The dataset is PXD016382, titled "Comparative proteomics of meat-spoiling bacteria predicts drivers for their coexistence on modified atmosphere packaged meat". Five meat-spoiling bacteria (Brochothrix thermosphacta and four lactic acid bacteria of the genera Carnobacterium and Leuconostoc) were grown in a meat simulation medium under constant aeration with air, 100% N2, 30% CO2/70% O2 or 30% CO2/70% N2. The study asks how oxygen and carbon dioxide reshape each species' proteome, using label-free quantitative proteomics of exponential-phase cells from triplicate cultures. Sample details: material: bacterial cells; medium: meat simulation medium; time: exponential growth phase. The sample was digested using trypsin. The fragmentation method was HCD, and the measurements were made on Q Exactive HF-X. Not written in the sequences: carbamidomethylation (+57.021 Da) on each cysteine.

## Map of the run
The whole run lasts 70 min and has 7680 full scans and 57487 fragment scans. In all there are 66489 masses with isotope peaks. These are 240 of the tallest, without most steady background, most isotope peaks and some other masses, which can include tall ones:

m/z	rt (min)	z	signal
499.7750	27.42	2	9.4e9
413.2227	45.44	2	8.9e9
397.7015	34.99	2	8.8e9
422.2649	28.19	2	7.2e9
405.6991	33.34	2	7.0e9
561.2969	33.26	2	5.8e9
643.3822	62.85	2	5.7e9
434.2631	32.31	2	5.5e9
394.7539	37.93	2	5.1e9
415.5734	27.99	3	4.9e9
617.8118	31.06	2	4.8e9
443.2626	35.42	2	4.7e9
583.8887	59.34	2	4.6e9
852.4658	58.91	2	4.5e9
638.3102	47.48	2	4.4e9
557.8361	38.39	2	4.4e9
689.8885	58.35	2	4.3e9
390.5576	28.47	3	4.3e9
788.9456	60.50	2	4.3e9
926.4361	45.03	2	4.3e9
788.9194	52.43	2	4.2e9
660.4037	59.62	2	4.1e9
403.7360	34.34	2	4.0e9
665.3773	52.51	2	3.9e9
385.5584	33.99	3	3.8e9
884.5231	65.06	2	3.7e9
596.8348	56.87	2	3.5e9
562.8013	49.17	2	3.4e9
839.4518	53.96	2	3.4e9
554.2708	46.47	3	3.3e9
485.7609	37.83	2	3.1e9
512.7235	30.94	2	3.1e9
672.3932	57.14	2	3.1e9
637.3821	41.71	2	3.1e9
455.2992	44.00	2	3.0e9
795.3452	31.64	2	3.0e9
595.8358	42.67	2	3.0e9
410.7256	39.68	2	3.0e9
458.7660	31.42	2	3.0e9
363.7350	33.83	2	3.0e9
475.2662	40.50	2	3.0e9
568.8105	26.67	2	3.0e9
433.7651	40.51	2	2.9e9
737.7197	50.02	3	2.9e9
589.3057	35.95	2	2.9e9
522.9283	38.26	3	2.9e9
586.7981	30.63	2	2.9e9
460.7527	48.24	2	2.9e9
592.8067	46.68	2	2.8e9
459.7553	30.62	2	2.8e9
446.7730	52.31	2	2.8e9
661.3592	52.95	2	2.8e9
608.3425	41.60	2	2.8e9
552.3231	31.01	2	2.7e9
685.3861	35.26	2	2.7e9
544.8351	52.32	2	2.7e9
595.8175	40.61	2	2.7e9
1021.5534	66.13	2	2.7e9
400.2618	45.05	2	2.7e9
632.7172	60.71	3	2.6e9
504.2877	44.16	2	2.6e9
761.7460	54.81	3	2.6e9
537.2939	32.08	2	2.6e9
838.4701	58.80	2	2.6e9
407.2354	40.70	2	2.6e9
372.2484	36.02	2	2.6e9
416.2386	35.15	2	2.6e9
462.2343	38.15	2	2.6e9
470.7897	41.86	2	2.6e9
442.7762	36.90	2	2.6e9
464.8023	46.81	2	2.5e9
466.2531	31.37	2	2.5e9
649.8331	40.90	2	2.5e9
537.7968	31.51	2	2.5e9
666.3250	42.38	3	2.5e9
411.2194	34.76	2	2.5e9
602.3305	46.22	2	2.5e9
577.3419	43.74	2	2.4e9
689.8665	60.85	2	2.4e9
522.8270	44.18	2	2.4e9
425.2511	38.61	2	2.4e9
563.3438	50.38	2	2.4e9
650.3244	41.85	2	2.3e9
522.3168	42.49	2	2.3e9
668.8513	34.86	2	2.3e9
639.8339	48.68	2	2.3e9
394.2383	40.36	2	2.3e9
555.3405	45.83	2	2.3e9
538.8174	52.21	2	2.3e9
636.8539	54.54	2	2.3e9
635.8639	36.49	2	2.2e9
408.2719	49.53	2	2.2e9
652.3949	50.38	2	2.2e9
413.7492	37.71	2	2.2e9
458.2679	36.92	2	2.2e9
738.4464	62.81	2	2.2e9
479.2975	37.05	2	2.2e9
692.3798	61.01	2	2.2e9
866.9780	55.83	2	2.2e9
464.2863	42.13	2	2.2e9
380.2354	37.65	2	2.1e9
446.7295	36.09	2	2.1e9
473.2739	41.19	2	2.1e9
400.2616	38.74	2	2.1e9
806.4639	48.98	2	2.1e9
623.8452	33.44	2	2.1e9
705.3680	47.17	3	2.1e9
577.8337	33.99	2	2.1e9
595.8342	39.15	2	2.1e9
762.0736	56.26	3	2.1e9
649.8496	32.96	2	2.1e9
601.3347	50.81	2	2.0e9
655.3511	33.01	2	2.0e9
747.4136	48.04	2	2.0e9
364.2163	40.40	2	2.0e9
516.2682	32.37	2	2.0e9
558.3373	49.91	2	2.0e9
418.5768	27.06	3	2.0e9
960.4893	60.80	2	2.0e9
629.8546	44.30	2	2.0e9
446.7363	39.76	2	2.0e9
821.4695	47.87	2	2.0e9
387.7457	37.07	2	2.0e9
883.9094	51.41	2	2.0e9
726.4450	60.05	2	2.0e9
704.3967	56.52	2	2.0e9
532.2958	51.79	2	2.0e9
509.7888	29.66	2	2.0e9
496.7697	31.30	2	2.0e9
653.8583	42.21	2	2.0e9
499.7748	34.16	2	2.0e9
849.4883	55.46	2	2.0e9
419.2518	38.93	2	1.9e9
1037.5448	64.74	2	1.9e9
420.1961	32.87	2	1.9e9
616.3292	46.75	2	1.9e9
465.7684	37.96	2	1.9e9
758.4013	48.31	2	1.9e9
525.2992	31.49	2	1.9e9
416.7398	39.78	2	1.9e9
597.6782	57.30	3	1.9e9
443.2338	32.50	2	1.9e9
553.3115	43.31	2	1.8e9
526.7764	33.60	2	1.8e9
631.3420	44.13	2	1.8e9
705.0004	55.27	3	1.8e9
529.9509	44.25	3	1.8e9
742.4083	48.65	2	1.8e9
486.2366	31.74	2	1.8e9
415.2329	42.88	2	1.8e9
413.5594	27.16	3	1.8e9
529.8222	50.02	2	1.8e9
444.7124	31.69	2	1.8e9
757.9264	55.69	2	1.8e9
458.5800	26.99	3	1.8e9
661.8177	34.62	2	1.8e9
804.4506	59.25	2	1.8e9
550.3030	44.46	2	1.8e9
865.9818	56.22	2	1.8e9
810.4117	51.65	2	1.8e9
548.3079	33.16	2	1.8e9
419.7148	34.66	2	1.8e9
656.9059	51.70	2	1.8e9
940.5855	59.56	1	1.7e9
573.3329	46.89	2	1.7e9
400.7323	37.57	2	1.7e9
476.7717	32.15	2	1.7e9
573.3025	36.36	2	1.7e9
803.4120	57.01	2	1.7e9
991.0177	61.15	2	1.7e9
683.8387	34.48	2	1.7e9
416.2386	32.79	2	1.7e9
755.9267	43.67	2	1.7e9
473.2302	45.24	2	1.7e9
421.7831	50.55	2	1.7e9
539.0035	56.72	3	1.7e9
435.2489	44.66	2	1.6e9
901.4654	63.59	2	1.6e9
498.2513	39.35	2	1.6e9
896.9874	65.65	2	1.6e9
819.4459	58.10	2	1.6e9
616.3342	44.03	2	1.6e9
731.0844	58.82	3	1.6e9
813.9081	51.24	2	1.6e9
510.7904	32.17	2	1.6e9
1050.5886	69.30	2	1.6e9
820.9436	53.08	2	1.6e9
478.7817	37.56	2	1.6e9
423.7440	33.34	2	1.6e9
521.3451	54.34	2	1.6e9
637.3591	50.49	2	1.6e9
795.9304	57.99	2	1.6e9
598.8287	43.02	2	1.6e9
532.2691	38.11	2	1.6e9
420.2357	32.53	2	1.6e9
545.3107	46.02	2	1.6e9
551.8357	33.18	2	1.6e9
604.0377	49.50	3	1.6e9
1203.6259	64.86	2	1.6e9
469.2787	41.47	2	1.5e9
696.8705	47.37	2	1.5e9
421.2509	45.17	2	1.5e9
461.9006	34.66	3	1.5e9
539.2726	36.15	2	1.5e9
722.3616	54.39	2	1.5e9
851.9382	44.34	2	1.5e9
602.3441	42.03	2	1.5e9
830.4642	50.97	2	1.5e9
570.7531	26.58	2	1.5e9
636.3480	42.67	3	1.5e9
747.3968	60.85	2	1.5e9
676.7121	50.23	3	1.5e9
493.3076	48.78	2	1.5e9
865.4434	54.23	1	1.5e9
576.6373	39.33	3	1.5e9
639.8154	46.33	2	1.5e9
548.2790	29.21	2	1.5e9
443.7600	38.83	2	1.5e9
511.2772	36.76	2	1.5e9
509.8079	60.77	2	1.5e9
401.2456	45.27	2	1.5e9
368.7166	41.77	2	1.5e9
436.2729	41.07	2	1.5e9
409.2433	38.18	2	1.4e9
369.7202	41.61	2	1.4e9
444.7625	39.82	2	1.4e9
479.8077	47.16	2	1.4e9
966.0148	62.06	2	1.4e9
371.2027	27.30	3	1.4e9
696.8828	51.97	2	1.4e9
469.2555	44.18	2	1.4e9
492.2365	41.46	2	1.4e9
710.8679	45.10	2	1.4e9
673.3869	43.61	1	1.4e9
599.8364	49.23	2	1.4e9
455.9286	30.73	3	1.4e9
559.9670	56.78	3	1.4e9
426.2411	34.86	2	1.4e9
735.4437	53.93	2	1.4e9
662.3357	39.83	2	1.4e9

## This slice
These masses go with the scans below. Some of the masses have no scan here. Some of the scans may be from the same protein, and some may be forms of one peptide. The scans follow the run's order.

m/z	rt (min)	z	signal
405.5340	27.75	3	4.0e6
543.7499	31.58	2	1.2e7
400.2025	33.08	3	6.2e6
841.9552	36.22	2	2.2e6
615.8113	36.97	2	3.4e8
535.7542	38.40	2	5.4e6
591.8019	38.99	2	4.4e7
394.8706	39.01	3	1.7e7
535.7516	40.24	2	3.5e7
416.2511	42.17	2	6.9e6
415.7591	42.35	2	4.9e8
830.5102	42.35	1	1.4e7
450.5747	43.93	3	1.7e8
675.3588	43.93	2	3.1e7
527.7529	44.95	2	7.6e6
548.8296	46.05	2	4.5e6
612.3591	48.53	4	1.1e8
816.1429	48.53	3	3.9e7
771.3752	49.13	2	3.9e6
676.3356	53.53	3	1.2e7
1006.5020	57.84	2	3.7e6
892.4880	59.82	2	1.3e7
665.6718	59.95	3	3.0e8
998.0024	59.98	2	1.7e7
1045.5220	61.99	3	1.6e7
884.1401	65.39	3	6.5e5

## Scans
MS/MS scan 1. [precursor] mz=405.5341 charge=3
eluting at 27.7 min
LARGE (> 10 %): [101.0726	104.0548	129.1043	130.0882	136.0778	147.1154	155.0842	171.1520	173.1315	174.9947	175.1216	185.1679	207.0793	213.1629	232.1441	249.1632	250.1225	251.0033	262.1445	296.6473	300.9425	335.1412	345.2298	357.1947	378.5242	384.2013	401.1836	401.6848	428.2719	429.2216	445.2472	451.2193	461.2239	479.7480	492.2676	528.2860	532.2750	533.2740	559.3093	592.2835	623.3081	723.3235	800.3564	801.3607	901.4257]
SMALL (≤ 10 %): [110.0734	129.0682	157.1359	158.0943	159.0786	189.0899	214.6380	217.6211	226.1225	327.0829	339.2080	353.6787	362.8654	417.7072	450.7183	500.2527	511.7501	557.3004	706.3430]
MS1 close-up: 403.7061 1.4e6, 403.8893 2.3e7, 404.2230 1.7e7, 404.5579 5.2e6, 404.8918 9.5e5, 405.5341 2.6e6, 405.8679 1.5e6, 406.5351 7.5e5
Sequence: KTSGAM(ox)MM(ox)LGR
Estimated confidence: near certain
Protein: Phosphate acetyltransferase (pta, A0A1D2L2U4)
Annotated peaks: 175.12 y1; 232.14 y2; 345.23 y3; 492.27 y4; 623.31 y5; 445.25 b5; 592.28 b6; 296.65 b6++; 723.32 b7; 158.09 y1-NH3; 559.31 y5-CH4SO; 528.29 b6-CH4SO; 384.20 parent-CH4SO+++; 104.05 imm. M

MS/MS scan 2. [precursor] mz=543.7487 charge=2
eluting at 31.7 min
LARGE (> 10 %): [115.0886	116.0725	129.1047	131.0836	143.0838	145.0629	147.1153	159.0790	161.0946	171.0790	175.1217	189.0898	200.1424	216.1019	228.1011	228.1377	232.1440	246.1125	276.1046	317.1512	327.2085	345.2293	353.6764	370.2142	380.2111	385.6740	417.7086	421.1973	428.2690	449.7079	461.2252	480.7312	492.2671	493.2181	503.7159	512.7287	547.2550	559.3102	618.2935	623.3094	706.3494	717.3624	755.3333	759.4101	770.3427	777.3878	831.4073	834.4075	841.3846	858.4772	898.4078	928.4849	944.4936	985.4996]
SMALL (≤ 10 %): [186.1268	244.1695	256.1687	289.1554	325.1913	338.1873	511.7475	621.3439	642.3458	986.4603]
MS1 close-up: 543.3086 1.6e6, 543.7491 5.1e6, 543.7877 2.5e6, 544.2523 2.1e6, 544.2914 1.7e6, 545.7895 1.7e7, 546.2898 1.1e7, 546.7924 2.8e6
Relative to scan 1, the neutral mass is about 128.10 Da lighter. Recurring here: that scan's y1, y2, y3, y4 and y5. Shifted by that mass: that scan's b5 to 317.15 (b4 here).
Sequence: TSGAM(ox)MM(ox)LGR
Estimated confidence: very likely
Competing matches: TSGAM(ox)M(ox)MLGR (long shot)
Protein: Phosphate acetyltransferase (pta, A0A1D2L2U4)
Annotated peaks (top candidate): 175.12 y1; 232.14 y2; 345.23 y3; 492.27 y4; 623.31 y5; 770.34 y6; 385.67 y6++; 841.38 y7; 421.20 y7++; 898.41 y8; 449.71 y8++; 189.09 b2; 246.11 b3; 317.15 b4; 428.27 y4-CH4SO; 559.31 y5-CH4SO; 706.35 y6-CH4SO; 353.68 y6-CH4SO++; 777.39 y7-CH4SO; 834.41 y8-CH4SO; 417.71 y8-CH4SO++; 171.08 b2-H2O; 228.10 b3-H2O; 161.09 a2; 289.16 a4; 511.75 parent-CH4SO++; 216.10 internal-SGA; 276.10 internal-GAM(ox)
Likely co-fragmented peptide: AALNVAENER (2+), giving 143.08 b2; 256.17 b3; 370.21 b4; 547.26 y4; 618.29 y5; 717.36 y6; 831.41 y7; 944.49 y8

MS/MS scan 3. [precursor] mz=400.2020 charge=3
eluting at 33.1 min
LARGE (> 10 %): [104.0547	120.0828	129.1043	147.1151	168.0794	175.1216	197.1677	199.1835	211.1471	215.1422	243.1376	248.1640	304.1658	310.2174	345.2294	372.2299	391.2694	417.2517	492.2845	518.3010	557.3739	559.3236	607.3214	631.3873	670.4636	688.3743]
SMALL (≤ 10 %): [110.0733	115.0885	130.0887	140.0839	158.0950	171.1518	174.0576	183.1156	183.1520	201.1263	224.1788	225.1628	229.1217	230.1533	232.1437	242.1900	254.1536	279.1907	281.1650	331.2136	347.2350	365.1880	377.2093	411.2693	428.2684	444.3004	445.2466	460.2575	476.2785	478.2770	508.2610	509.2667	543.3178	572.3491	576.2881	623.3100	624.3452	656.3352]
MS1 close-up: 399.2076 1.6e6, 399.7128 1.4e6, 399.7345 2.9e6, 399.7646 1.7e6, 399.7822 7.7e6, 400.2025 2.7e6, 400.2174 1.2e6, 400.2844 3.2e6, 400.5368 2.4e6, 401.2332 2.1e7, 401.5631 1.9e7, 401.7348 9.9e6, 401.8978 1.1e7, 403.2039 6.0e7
Compared with scan 1, the neutral mass is about 16.00 Da lighter. Shared peaks include that scan's b5, y1, y2, y3 and y5. Moved by the same mass: scan 1's b6 to 576.29.
Sequence: KTSGAMM(ox)MLGR
Estimated confidence: likely
Competing matches: KTSGAMMM(ox)LGR (long shot)
Protein: Phosphate acetyltransferase (pta, A0A1D2L2U4)
Annotated peaks (top candidate): 175.12 y1; 232.14 y2; 345.23 y3; 623.31 y5; 230.15 b2; 445.25 b5; 576.29 b6; 158.10 y1-NH3; 417.25 a5; 104.05 imm. M

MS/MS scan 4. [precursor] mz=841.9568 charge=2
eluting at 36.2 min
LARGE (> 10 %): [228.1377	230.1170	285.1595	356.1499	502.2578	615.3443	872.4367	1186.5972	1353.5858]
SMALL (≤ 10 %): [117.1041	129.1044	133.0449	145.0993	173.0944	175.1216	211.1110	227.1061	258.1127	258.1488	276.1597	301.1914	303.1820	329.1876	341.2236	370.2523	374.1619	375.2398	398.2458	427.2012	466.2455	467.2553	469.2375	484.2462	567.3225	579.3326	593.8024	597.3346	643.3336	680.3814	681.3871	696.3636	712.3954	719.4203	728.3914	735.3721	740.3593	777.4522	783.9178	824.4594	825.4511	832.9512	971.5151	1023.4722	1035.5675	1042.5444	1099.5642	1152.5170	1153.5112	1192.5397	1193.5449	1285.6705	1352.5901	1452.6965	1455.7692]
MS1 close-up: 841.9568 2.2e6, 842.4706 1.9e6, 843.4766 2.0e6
Sequence: VQGLVSGAVHSTGDTVR
Estimated confidence: near certain
Protein: Phosphate acetyltransferase (pta, A0A1D2L2U4)
Annotated peaks: 175.12 y1; 375.24 y3; 735.37 y7; 872.44 y8; 1042.54 y10; 1099.56 y11; 1186.60 y12; 593.80 y12++; 1285.67 y13; 643.33 y13++; 1455.77 y15; 728.39 y15++; 228.14 b2; 285.16 b3; 398.25 b4; 1035.57 b11; 211.11 b2-NH3; 567.32 b6-NH3; 696.36 b15-H2O++; 370.25 a4; 832.95 parent-H2O++

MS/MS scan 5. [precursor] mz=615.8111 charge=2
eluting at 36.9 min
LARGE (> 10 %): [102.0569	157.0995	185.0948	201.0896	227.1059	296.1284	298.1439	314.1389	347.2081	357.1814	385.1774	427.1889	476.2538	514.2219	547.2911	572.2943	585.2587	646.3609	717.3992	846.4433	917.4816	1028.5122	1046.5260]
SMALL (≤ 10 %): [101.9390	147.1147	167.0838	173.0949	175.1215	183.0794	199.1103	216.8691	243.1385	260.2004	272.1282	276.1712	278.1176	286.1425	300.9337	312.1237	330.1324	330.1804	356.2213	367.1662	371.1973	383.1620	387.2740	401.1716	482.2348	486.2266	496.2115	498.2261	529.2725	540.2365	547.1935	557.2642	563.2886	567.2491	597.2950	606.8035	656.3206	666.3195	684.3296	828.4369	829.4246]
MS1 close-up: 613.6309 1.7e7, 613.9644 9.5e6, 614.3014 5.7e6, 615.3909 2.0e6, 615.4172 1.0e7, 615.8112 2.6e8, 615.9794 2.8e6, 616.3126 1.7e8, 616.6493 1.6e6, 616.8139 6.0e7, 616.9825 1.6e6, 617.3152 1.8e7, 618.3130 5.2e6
Sequence: SPEAEAVAEATR
Estimated confidence: near certain
Protein: Phosphate acetyltransferase (pta, A0A1D2L2U4)
Annotated peaks: 175.12 y1; 276.17 y2; 347.21 y3; 476.25 y4; 547.29 y5; 646.36 y6; 717.40 y7; 846.44 y8; 917.48 y9; 1046.53 y10; 572.29 y11++; 185.09 b2; 314.14 b3; 385.18 b4; 514.22 b5; 585.26 b6; 684.33 b7; 330.18 y3-NH3; 828.44 y8-H2O; 829.42 y8-NH3; 1028.51 y10-H2O; 563.29 y11-H2O++; 167.08 b2-H2O; 296.13 b3-H2O; 367.17 b4-H2O; 496.21 b5-H2O; 567.25 b6-H2O; 666.32 b7-H2O; 157.10 a2; 286.14 a3; 357.18 a4; 486.23 a5; 557.26 a6; 606.80 parent-H2O++; 173.09 internal-AT; 183.08 internal-EA-H2O; 199.11 internal-PE-CO; 201.09 internal-EA; 227.11 internal-PE; 272.13 internal-AEA; 298.14 internal-PEA; 312.12 internal-EAE-H2O; 330.13 internal-EAE; 371.20 internal-AEAV; 401.17 internal-EAEA; 427.19 internal-PEAE; 498.23 internal-PEAEA; 597.30 internal-PEAEAV; 102.06 imm. E

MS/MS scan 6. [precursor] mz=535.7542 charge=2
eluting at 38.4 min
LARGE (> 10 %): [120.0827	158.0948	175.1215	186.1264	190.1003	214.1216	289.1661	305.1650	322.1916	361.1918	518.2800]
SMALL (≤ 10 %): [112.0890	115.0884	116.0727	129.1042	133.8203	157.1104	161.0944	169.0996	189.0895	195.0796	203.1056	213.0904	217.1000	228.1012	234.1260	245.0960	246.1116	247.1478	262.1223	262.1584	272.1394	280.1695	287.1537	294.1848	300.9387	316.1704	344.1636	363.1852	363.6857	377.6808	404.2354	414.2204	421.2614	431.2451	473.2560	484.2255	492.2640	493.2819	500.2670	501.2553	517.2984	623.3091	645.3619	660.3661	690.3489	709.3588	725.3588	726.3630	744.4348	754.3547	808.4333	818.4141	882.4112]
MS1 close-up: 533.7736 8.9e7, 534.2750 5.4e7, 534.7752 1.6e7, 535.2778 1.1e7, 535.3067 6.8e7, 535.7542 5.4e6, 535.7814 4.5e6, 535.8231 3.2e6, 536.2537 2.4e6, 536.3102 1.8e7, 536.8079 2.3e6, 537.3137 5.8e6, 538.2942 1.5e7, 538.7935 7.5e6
Against scan 2, this peptide measures about 15.99 Da lighter. The peaks in common include that scan's b2, b3, y1, y4 and y5. Moved by the same mass, divided by the ion's charge: that scan's y6 to 754.35, y6++ to 377.68, y8 to 882.41.
Sequence: TSGAMMM(ox)LGR
Estimated confidence: likely
Competing matches: TSGAMM(ox)MLGR (long shot)
Protein: Phosphate acetyltransferase (pta, A0A1D2L2U4)
Annotated peaks (top candidate): 175.12 y1; 492.26 y4; 623.31 y5; 754.35 y6; 377.68 y6++; 882.41 y8; 189.09 b2; 246.11 b3; 157.11 y1-H2O; 158.09 y1-NH3; 690.35 y6-CH4SO; 818.41 y8-CH4SO; 228.10 b3-H2O; 161.09 a2; 112.09 imm. R-NH3

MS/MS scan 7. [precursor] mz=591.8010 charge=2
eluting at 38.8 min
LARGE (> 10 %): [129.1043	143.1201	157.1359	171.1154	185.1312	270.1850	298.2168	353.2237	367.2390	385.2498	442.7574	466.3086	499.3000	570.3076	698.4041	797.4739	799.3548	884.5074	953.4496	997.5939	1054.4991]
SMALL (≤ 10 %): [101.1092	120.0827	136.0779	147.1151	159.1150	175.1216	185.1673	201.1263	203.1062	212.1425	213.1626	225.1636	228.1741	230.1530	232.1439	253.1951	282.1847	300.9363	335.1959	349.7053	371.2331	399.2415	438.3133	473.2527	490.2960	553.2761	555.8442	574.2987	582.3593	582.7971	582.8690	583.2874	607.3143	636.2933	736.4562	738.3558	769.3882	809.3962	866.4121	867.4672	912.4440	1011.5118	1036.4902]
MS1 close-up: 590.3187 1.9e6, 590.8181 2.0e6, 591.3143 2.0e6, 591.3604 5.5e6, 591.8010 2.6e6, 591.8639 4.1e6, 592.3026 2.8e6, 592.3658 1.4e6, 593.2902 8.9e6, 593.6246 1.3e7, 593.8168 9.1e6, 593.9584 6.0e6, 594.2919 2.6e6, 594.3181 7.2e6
Sequence: KTSGAMMMLGR
Estimated confidence: very likely
Protein: Phosphate acetyltransferase (pta, A0A1D2L2U4)
Annotated peaks: 175.12 y1; 232.14 y2; 607.31 y5; 738.36 y6; 809.40 y7; 866.41 y8; 953.45 y9; 1054.50 y10; 230.15 b2; 1036.49 y10-H2O; 212.14 b2-H2O; 101.11 a1; 582.80 parent-H2O++; 583.29 parent-NH3++

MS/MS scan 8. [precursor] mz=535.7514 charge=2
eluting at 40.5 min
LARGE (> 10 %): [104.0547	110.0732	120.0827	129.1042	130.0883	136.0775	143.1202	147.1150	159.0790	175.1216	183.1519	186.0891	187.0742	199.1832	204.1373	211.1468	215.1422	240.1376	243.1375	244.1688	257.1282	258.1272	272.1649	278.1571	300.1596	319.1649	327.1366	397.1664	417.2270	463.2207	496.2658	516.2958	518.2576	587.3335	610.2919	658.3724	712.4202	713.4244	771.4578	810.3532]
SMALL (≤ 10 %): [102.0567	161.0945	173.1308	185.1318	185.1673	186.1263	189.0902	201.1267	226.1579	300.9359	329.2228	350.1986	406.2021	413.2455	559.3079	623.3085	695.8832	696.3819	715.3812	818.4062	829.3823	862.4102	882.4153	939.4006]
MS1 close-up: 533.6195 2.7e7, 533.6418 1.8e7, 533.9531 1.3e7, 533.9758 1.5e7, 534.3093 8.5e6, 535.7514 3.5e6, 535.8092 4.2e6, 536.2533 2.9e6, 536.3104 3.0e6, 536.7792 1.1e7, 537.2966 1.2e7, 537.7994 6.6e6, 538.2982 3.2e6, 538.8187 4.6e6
Sequence: TSGAMM(ox)MLGR
Estimated confidence: long shot
Competing matches: TSGAMMM(ox)LGR (long shot); TSGAM(ox)MMLGR (long shot)
Protein: Phosphate acetyltransferase (pta, A0A1D2L2U4)
Annotated peaks (top candidate): 175.12 y1; 623.31 y5; 882.42 y8; 189.09 b2; 818.41 y8-CH4SO; 161.09 a2; 104.05 imm. M

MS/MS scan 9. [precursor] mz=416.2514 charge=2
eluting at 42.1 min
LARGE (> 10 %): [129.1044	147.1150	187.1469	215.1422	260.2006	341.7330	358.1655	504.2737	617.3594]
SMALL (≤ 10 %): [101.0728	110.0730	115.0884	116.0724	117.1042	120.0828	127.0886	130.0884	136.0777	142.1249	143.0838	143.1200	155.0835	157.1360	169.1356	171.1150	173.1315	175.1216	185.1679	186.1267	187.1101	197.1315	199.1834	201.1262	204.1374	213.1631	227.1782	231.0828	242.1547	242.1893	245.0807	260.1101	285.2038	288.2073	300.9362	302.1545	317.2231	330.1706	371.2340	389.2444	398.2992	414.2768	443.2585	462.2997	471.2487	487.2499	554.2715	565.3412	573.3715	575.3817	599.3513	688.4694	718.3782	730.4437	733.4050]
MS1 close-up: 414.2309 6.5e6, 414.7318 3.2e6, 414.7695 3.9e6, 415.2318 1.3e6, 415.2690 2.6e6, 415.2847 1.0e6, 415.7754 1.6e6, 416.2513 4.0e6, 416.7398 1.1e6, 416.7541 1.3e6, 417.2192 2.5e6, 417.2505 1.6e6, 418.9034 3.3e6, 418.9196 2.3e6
Sequence: TLIN(deam)ELK
Estimated confidence: near certain
Protein: Phosphate acetyltransferase (pta, A0A1D2L2U4)
Annotated peaks: 147.12 y1; 260.20 y2; 389.24 y3; 504.27 y4; 617.36 y5; 730.44 y6; 215.14 b2; 443.26 b4; 129.10 y1-H2O; 130.09 y1-NH3; 242.19 y2-H2O; 371.23 y3-H2O; 487.25 y4-NH3; 599.35 y5-H2O; 197.13 b2-H2O; 187.15 a2; 199.18 internal-LI-CO; 227.18 internal-LI; 245.08 internal-N(deam)E; 358.17 internal-IN(deam)E; 471.25 internal-LIN(deam)E

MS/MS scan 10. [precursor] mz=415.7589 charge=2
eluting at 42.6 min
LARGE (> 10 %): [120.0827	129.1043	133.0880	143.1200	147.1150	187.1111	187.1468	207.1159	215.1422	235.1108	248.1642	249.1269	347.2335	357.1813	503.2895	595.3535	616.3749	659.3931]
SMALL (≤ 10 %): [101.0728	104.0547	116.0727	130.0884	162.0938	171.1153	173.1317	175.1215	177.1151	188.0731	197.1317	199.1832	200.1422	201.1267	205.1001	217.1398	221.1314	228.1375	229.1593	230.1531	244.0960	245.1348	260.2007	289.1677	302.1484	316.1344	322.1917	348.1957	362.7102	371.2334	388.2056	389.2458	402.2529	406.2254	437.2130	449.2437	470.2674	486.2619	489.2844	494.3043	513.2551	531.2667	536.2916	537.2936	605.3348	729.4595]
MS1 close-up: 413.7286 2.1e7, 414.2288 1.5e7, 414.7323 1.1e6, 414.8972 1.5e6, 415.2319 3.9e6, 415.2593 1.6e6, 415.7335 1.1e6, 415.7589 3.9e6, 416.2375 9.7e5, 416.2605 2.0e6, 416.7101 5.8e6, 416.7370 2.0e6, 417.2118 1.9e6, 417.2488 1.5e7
Relative to scan 9, this peptide measures about 0.99 Da lighter. Recurring here: that scan's b2, y1, y2 and y3. Shifted by that mass: that scan's y4 to 503.29, y5 to 616.37, y6 to 729.46.
Sequence: TLINELK
Estimated confidence: near certain
Protein: Phosphate acetyltransferase (pta, A0A1D2L2U4)
Annotated peaks: 147.12 y1; 260.20 y2; 389.25 y3; 503.29 y4; 616.37 y5; 729.46 y6; 215.14 b2; 129.10 y1-H2O; 130.09 y1-NH3; 371.23 y3-H2O; 486.26 y4-NH3; 197.13 b2-H2O; 187.15 a2; 357.18 internal-INE; 470.27 internal-LINE

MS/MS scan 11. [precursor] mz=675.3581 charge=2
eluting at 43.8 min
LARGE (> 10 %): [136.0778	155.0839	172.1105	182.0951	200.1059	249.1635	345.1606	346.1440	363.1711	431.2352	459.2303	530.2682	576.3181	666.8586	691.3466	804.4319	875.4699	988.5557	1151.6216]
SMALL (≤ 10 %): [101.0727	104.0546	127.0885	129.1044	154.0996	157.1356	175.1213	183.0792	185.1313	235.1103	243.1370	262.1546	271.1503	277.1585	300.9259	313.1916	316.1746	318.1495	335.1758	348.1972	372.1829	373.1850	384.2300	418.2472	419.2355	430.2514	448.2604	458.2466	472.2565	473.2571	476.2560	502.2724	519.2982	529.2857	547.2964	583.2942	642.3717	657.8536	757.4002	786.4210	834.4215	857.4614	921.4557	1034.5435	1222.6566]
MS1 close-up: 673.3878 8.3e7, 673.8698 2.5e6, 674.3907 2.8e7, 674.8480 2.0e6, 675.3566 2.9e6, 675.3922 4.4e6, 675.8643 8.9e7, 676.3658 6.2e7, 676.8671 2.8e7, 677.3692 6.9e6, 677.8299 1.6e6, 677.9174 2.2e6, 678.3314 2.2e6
Sequence: IAMLSFSTHGSAK
Estimated confidence: very likely
Protein: Phosphate acetyltransferase (pta, A0A1D2L2U4)
Annotated peaks: 834.42 y8; 921.46 y9; 1034.54 y10; 583.29 y11++; 185.13 b2; 316.17 b3; 129.10 y1-H2O; 335.18 y7-H2O++; 157.14 a2; 104.05 imm. M
Likely co-fragmented peptide: QAYIALDGTGVSR (2+), giving 175.12 y1; 200.11 b2; 262.15 y2; 363.17 b3; 418.25 y4; 476.26 b4; 519.30 y5; 547.30 b5; 576.32 y6; 691.35 y7; 804.43 y8; 875.47 y9; 988.56 y10; 1151.62 y11; 1222.66 y12

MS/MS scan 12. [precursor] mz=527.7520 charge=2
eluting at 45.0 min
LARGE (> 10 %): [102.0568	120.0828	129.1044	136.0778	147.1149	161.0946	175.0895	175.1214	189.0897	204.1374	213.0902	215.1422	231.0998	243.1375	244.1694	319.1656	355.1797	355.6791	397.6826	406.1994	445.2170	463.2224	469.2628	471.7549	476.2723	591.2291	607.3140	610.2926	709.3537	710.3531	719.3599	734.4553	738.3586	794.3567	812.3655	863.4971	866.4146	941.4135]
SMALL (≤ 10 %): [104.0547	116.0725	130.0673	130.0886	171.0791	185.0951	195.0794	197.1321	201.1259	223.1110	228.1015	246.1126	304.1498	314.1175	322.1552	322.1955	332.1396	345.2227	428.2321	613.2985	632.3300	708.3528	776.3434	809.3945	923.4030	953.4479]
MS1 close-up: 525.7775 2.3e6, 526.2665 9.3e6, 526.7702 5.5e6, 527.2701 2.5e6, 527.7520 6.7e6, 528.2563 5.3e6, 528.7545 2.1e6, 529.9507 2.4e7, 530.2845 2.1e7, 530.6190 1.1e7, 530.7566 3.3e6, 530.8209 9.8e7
Against scan 2, this peptide measures about 31.99 Da lighter. Shared peaks include that scan's b2, b3 and y1. Shifted by that mass: scan 2's y6 to 738.36, y7 to 809.39, y8 to 866.41.
Sequence: TSGAMMMLGR
Estimated confidence: near certain
Protein: Phosphate acetyltransferase (pta, A0A1D2L2U4)
Annotated peaks: 175.12 y1; 476.27 y4; 607.31 y5; 738.36 y6; 809.39 y7; 866.41 y8; 953.45 y9; 189.09 b2; 246.11 b3; 171.08 b2-H2O; 228.10 b3-H2O; 161.09 a2; 104.05 imm. M

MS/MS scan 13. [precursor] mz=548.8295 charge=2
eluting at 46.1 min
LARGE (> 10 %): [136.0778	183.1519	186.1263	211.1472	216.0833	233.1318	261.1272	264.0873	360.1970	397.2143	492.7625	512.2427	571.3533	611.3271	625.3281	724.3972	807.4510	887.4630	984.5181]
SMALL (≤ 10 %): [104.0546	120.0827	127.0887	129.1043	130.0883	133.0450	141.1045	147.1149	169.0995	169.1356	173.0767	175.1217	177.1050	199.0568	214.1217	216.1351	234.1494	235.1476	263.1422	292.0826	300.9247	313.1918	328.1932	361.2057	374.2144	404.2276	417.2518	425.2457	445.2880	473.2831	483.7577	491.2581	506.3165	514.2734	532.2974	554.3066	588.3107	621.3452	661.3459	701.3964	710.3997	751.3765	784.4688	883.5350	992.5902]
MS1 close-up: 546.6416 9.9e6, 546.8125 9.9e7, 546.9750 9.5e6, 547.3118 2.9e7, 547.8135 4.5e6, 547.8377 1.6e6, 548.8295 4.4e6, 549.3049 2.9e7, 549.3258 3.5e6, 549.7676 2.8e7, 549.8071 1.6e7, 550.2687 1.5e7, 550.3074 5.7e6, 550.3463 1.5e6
Sequence: NVVNVPLVDK
Estimated confidence: very likely
Protein: Protein-tyrosine-phosphatase (CNY62_04300, A0A1D2L2Z5)
Annotated peaks: 147.11 y1; 571.35 y5; 784.47 y7; 883.54 y8; 214.12 b2; 313.19 b3; 129.10 y1-H2O; 130.09 y1-NH3; 186.13 a2

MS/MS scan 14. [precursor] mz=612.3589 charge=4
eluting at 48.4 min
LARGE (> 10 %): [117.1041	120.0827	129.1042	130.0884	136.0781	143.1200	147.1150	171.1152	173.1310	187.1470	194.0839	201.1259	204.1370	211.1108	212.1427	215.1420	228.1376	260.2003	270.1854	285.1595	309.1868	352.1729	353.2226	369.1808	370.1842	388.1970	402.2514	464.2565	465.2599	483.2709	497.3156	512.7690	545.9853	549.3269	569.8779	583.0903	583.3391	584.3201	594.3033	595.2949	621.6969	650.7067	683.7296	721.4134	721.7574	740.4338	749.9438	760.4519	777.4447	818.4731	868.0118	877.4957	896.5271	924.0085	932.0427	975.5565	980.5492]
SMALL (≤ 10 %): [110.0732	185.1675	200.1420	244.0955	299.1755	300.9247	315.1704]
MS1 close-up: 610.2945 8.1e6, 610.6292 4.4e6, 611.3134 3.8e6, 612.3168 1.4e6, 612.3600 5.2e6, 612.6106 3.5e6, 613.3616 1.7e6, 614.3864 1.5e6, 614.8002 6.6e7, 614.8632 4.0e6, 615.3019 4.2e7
Relative to scan 4, this peptide measures about 763.51 Da heavier. Shared peaks include that scan's b2 and b3. Shifted by that mass, divided by the ion's charge: scan 4's y12++ to 975.56 (y19++ here).
Sequence: VQGLVSGAVHSTGDTVRPALQIIK
Estimated confidence: near certain
Protein: Phosphate acetyltransferase (pta, A0A1D2L2U4)
Annotated peaks: 147.12 y1; 260.20 y2; 187.15 y3++; 569.88 y10++; 749.94 y14++; 818.47 y15++; 545.99 y15+++; 868.01 y16++; 932.04 y18++; 621.70 y18+++; 975.56 y19++; 650.71 y19+++; 683.73 y20+++; 740.43 y22+++; 228.14 b2; 285.16 b3; 497.32 b5; 129.10 y1-H2O; 130.09 y1-NH3; 211.11 b2-NH3; 200.14 a2; 143.12 internal-GL-CO; 171.12 internal-GL; 173.13 internal-TV-CO; 201.13 internal-TV; 270.19 internal-GLV; 299.18 internal-QGL; 315.17 internal-VSGA; 110.07 imm. H

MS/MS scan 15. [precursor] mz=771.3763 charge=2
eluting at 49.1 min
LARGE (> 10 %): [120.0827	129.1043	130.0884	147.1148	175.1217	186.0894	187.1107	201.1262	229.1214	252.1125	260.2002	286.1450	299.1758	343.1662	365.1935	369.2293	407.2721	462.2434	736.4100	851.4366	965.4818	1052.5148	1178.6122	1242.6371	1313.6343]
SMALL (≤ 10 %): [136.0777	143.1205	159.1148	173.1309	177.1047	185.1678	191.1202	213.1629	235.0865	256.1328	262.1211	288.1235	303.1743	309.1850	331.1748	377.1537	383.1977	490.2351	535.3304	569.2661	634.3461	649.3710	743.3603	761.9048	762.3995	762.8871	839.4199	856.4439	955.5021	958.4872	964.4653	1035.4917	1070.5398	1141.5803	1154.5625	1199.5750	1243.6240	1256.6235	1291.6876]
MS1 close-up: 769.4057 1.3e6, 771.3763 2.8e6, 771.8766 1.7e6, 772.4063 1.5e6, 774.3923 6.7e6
Sequence: DIGGFSNDSNQFIK
Estimated confidence: near certain
Protein: Protein-tyrosine-phosphatase (CNY62_04300, A0A1D2L2Z5)
Annotated peaks: 147.11 y1; 260.20 y2; 407.27 y3; 535.33 y4; 649.37 y5; 736.41 y6; 851.44 y7; 965.48 y8; 1052.51 y9; 1199.58 y10; 1313.63 y12; 229.12 b2; 286.15 b3; 343.17 b4; 490.24 b5; 129.10 y1-H2O; 130.09 y1-NH3; 1035.49 y9-NH3; 201.13 a2; 462.24 a5; 262.12 internal-GGF; 120.08 imm. F
Likely co-fragmented peptide: QGITADVICVDPPR (2+), giving 175.12 y1; 186.09 b2; 299.18 b3; 369.23 y3; 743.36 y6; 856.44 y7; 1070.54 y9; 1141.58 y10; 1242.64 y11

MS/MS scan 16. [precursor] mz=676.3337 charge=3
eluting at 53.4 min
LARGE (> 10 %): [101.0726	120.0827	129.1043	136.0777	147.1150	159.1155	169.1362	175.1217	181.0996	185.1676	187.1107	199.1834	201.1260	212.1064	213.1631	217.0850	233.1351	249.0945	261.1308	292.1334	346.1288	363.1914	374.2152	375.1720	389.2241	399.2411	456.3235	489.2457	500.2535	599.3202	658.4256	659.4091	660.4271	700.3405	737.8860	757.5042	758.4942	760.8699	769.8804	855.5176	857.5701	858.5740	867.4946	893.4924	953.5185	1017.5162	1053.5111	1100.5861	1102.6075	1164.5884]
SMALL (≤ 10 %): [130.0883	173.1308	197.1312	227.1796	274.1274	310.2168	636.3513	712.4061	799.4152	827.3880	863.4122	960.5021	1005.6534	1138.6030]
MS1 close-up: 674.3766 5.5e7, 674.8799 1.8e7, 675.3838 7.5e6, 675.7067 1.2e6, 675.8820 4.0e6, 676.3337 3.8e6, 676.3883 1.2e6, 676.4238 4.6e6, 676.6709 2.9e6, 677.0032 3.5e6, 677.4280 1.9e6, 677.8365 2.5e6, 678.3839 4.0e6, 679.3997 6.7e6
Sequence: M(ox)LLDPNYFGTM(ox)LVHTDK
Estimated confidence: near certain
Protein: Phosphate acetyltransferase (pta, A0A1D2L2U4)
Annotated peaks: 147.12 y1; 363.19 y3; 500.25 y4; 599.32 y5; 712.41 y6; 960.50 y8; 1017.52 y9; 1164.59 y10; 769.88 y13++; 827.39 y14++; 261.13 b2; 374.22 b3; 489.25 b4; 700.34 b6; 863.41 b7; 129.10 y1-H2O; 130.09 y1-NH3; 953.52 y9-CH4SO; 1100.59 y10-CH4SO; 760.87 y13-H2O++; 197.13 b2-CH4SO; 310.22 b3-CH4SO; 233.14 a2; 185.17 internal-LV-CO; 199.18 internal-LL-CO; 212.11 internal-PN; 213.16 internal-LV; 217.09 internal-TD; 227.18 internal-LL; 249.09 internal-TM(ox); 375.17 internal-PNY; 120.08 imm. F; 136.08 imm. Y

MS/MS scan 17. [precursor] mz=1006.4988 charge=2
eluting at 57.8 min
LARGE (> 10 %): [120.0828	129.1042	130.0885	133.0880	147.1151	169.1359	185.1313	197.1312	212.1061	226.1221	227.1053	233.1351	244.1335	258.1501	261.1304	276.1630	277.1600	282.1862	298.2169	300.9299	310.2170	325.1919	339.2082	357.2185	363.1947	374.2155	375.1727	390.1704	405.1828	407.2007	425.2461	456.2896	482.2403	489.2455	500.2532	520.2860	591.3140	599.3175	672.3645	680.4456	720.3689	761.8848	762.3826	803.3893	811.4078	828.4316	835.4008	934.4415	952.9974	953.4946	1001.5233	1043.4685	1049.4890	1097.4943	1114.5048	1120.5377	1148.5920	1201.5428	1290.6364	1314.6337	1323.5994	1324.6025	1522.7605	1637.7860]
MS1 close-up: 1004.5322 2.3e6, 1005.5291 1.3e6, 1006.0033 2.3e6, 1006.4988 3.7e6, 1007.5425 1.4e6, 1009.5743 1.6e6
Sequence: M(ox)LLDPNYFGTMLVHTDK isolated at M+1
Estimated confidence: near certain
Protein: Phosphate acetyltransferase (pta, A0A1D2L2U4)
Annotated peaks: 147.12 y1; 363.19 y3; 500.25 y4; 599.32 y5; 1001.52 y9; 1148.59 y10; 1522.76 y13; 761.88 y13++; 1637.79 y14; 261.13 b2; 374.22 b3; 489.25 b4; 129.10 y1-H2O; 130.09 y1-NH3; 244.13 y2-H2O; 482.24 y4-H2O; 197.13 b2-CH4SO; 310.22 b3-CH4SO; 425.25 b4-CH4SO; 1049.49 b9-H2O; 233.14 a2; 212.11 internal-PN; 375.17 internal-PNY; 120.08 imm. F; 762.38 y13++ isotope

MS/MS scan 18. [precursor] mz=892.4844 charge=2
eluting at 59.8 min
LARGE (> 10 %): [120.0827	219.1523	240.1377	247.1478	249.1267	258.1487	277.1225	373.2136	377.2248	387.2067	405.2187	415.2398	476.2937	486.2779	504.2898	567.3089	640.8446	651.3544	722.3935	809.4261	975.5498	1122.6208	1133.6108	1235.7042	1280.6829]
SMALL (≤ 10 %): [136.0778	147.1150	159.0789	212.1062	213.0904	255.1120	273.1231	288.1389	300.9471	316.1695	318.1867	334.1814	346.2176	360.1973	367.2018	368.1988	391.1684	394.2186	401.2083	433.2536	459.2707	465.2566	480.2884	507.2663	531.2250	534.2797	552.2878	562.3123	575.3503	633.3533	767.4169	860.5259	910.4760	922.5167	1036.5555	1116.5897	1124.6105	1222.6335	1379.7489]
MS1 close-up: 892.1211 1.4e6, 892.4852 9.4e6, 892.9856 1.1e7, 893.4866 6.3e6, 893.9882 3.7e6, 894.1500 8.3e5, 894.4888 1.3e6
Sequence: ASVFVFPNLSAGNIGYK
Estimated confidence: near certain
Protein: Phosphate acetyltransferase (pta, A0A1D2L2U4)
Annotated peaks: 147.12 y1; 367.20 y3; 480.29 y4; 722.39 y7; 809.43 y8; 922.52 y9; 1036.56 y10; 567.31 y11++; 1280.68 y12; 640.84 y12++; 1379.75 y13; 159.08 b2; 258.15 b3; 405.22 b4; 504.29 b5; 651.35 b6; 975.55 b9; 1133.61 b11; 240.14 b3-H2O; 387.21 b4-H2O; 486.28 b5-H2O; 633.35 b6-H2O; 1116.59 b11-NH3; 377.22 a4; 476.29 a5; 212.11 internal-PN; 219.15 internal-VF-CO; 247.15 internal-VF; 316.17 internal-SVF-H2O; 334.18 internal-SVF; 346.22 internal-VFV; 394.22 internal-FVF; 433.25 internal-SVFV; 120.08 imm. F; 136.08 imm. Y

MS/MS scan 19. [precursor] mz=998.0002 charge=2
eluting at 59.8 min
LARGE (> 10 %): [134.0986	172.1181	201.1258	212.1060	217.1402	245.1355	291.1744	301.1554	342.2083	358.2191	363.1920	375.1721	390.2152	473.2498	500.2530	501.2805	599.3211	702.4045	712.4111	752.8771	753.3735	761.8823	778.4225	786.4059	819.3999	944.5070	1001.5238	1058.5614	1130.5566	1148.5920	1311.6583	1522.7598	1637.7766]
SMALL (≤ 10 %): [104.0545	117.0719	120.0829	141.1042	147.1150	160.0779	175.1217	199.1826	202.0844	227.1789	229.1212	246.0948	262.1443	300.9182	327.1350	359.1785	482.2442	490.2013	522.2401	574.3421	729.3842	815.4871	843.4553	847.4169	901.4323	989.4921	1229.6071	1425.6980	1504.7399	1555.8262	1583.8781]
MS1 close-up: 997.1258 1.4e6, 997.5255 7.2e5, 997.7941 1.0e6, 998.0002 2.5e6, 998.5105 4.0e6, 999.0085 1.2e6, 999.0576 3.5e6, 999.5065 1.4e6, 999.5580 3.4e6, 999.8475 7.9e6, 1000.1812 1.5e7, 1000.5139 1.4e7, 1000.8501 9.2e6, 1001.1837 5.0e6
Against scan 16, this peptide measures about 31.99 Da lighter. Shared peaks include that scan's y1, y3, y4, y5 and y6.
Sequence: MLLDPNYFGTMLVHTDK
Estimated confidence: near certain
Protein: Phosphate acetyltransferase (pta, A0A1D2L2U4)
Annotated peaks: 147.12 y1; 262.14 y2; 363.19 y3; 500.25 y4; 599.32 y5; 712.41 y6; 843.46 y7; 944.51 y8; 1001.52 y9; 1148.59 y10; 1311.66 y11; 1425.70 y12; 1522.76 y13; 761.88 y13++; 1637.78 y14; 819.40 y14++; 245.14 b2; 358.22 b3; 473.25 b4; 847.42 b7; 482.24 y4-H2O; 1504.74 y13-H2O; 752.88 y13-H2O++; 753.37 y13-NH3++; 217.14 a2; 989.49 parent-NH3++; 199.18 internal-LL-CO; 201.13 internal-LD-CO; 212.11 internal-PN; 227.18 internal-LL; 229.12 internal-LD; 327.14 internal-DPN; 342.21 internal-LLD; 375.17 internal-PNY; 490.20 internal-DPNY; 522.24 internal-PNYF; 104.05 imm. M; 120.08 imm. F

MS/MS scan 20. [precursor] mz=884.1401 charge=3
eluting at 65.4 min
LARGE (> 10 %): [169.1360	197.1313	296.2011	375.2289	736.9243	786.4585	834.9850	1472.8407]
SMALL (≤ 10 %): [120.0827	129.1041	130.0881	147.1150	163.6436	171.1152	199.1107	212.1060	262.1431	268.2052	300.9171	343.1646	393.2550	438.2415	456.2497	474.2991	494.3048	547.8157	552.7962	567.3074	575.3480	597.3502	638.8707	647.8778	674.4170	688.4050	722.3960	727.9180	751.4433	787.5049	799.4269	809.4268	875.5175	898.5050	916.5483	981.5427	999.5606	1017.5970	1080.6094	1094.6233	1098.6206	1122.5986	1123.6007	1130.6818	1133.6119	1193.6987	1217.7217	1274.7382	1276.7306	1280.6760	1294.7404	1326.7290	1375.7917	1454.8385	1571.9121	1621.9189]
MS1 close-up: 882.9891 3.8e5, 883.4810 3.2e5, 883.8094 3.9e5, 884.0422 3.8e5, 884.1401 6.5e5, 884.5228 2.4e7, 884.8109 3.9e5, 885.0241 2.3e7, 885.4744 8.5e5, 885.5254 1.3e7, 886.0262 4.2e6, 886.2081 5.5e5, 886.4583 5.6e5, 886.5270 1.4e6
Sequence: APDSPLLGNASVFVFPNLSAGNIGYK isolated at M+2
Estimated confidence: toss-up
Competing matches: APDSPLLGN(deam)ASVFVFPNLSAGNIGYK isolated at M+1 (long shot)
Protein: Phosphate acetyltransferase (pta, A0A1D2L2U4), if the peptide is right
Annotated peaks (top candidate): 147.12 y1; 722.40 y7; 809.43 y8; 1133.61 y11; 567.31 y11++; 1280.68 y12; 1122.60 b12; 129.10 y1-H2O; 130.09 y1-NH3; 120.08 imm. F; 1123.60 b12 isotope

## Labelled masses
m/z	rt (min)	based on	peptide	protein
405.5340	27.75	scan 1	KTSGAM(ox)MM(ox)LGR	pta
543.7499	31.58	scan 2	TSGAM(ox)MM(ox)LGR (site uncertain)	pta
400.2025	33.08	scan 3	KTSGAMM(ox)MLGR (site uncertain)	pta
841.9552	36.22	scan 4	VQGLVSGAVHSTGDTVR	pta
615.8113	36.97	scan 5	SPEAEAVAEATR	pta
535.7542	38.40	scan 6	TSGAMMM(ox)LGR (site uncertain)	pta
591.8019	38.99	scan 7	KTSGAMMMLGR	pta
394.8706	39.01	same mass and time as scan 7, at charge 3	KTSGAMMMLGR	pta
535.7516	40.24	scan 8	TSGAMM(ox)MLGR (site uncertain)	pta
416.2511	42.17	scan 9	TLIN(deam)ELK	pta
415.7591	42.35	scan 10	TLINELK	pta
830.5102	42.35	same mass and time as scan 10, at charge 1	TLINELK	pta
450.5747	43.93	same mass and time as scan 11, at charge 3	IAMLSFSTHGSAK	pta
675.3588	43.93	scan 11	IAMLSFSTHGSAK	pta
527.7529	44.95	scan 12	TSGAMMMLGR	pta
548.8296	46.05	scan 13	NVVNVPLVDK	Protein-tyrosine-phosphatase (A0A1D2L2Z5)
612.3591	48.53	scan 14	VQGLVSGAVHSTGDTVRPALQIIK	pta
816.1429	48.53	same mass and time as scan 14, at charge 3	VQGLVSGAVHSTGDTVRPALQIIK	pta
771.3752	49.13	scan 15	DIGGFSNDSNQFIK	Protein-tyrosine-phosphatase (A0A1D2L2Z5)
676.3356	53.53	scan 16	M(ox)LLDPNYFGTM(ox)LVHTDK	pta
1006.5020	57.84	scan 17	M(ox)LLDPNYFGTMLVHTDK isolated at M+1	pta
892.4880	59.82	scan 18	ASVFVFPNLSAGNIGYK	pta
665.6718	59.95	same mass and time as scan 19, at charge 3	MLLDPNYFGTMLVHTDK	pta
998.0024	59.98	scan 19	MLLDPNYFGTMLVHTDK	pta
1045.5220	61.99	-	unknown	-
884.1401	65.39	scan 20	APDSPLLGNASVFVFPNLSAGNIGYK isolated at M+2 (uncertain)	pta, if the peptide is right

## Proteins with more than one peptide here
- Scans 1, 2, 3, 4, 5, 6, 7, 8, 9, 10, 11, 12, 14, 16, 17, 18 and 19: 9 peptides of Phosphate acetyltransferase (pta, A0A1D2L2U4). These scans cover residues 3-9, 101-141, 148-158, 198-222 and 261-277 of its 325 residues. Scan 20 may belong here too.
- Scans 13 and 15: 2 peptides of Protein-tyrosine-phosphatase (CNY62_04300, A0A1D2L2Z5). These scans cover residues 10-23 and 71-80 of its 249 residues.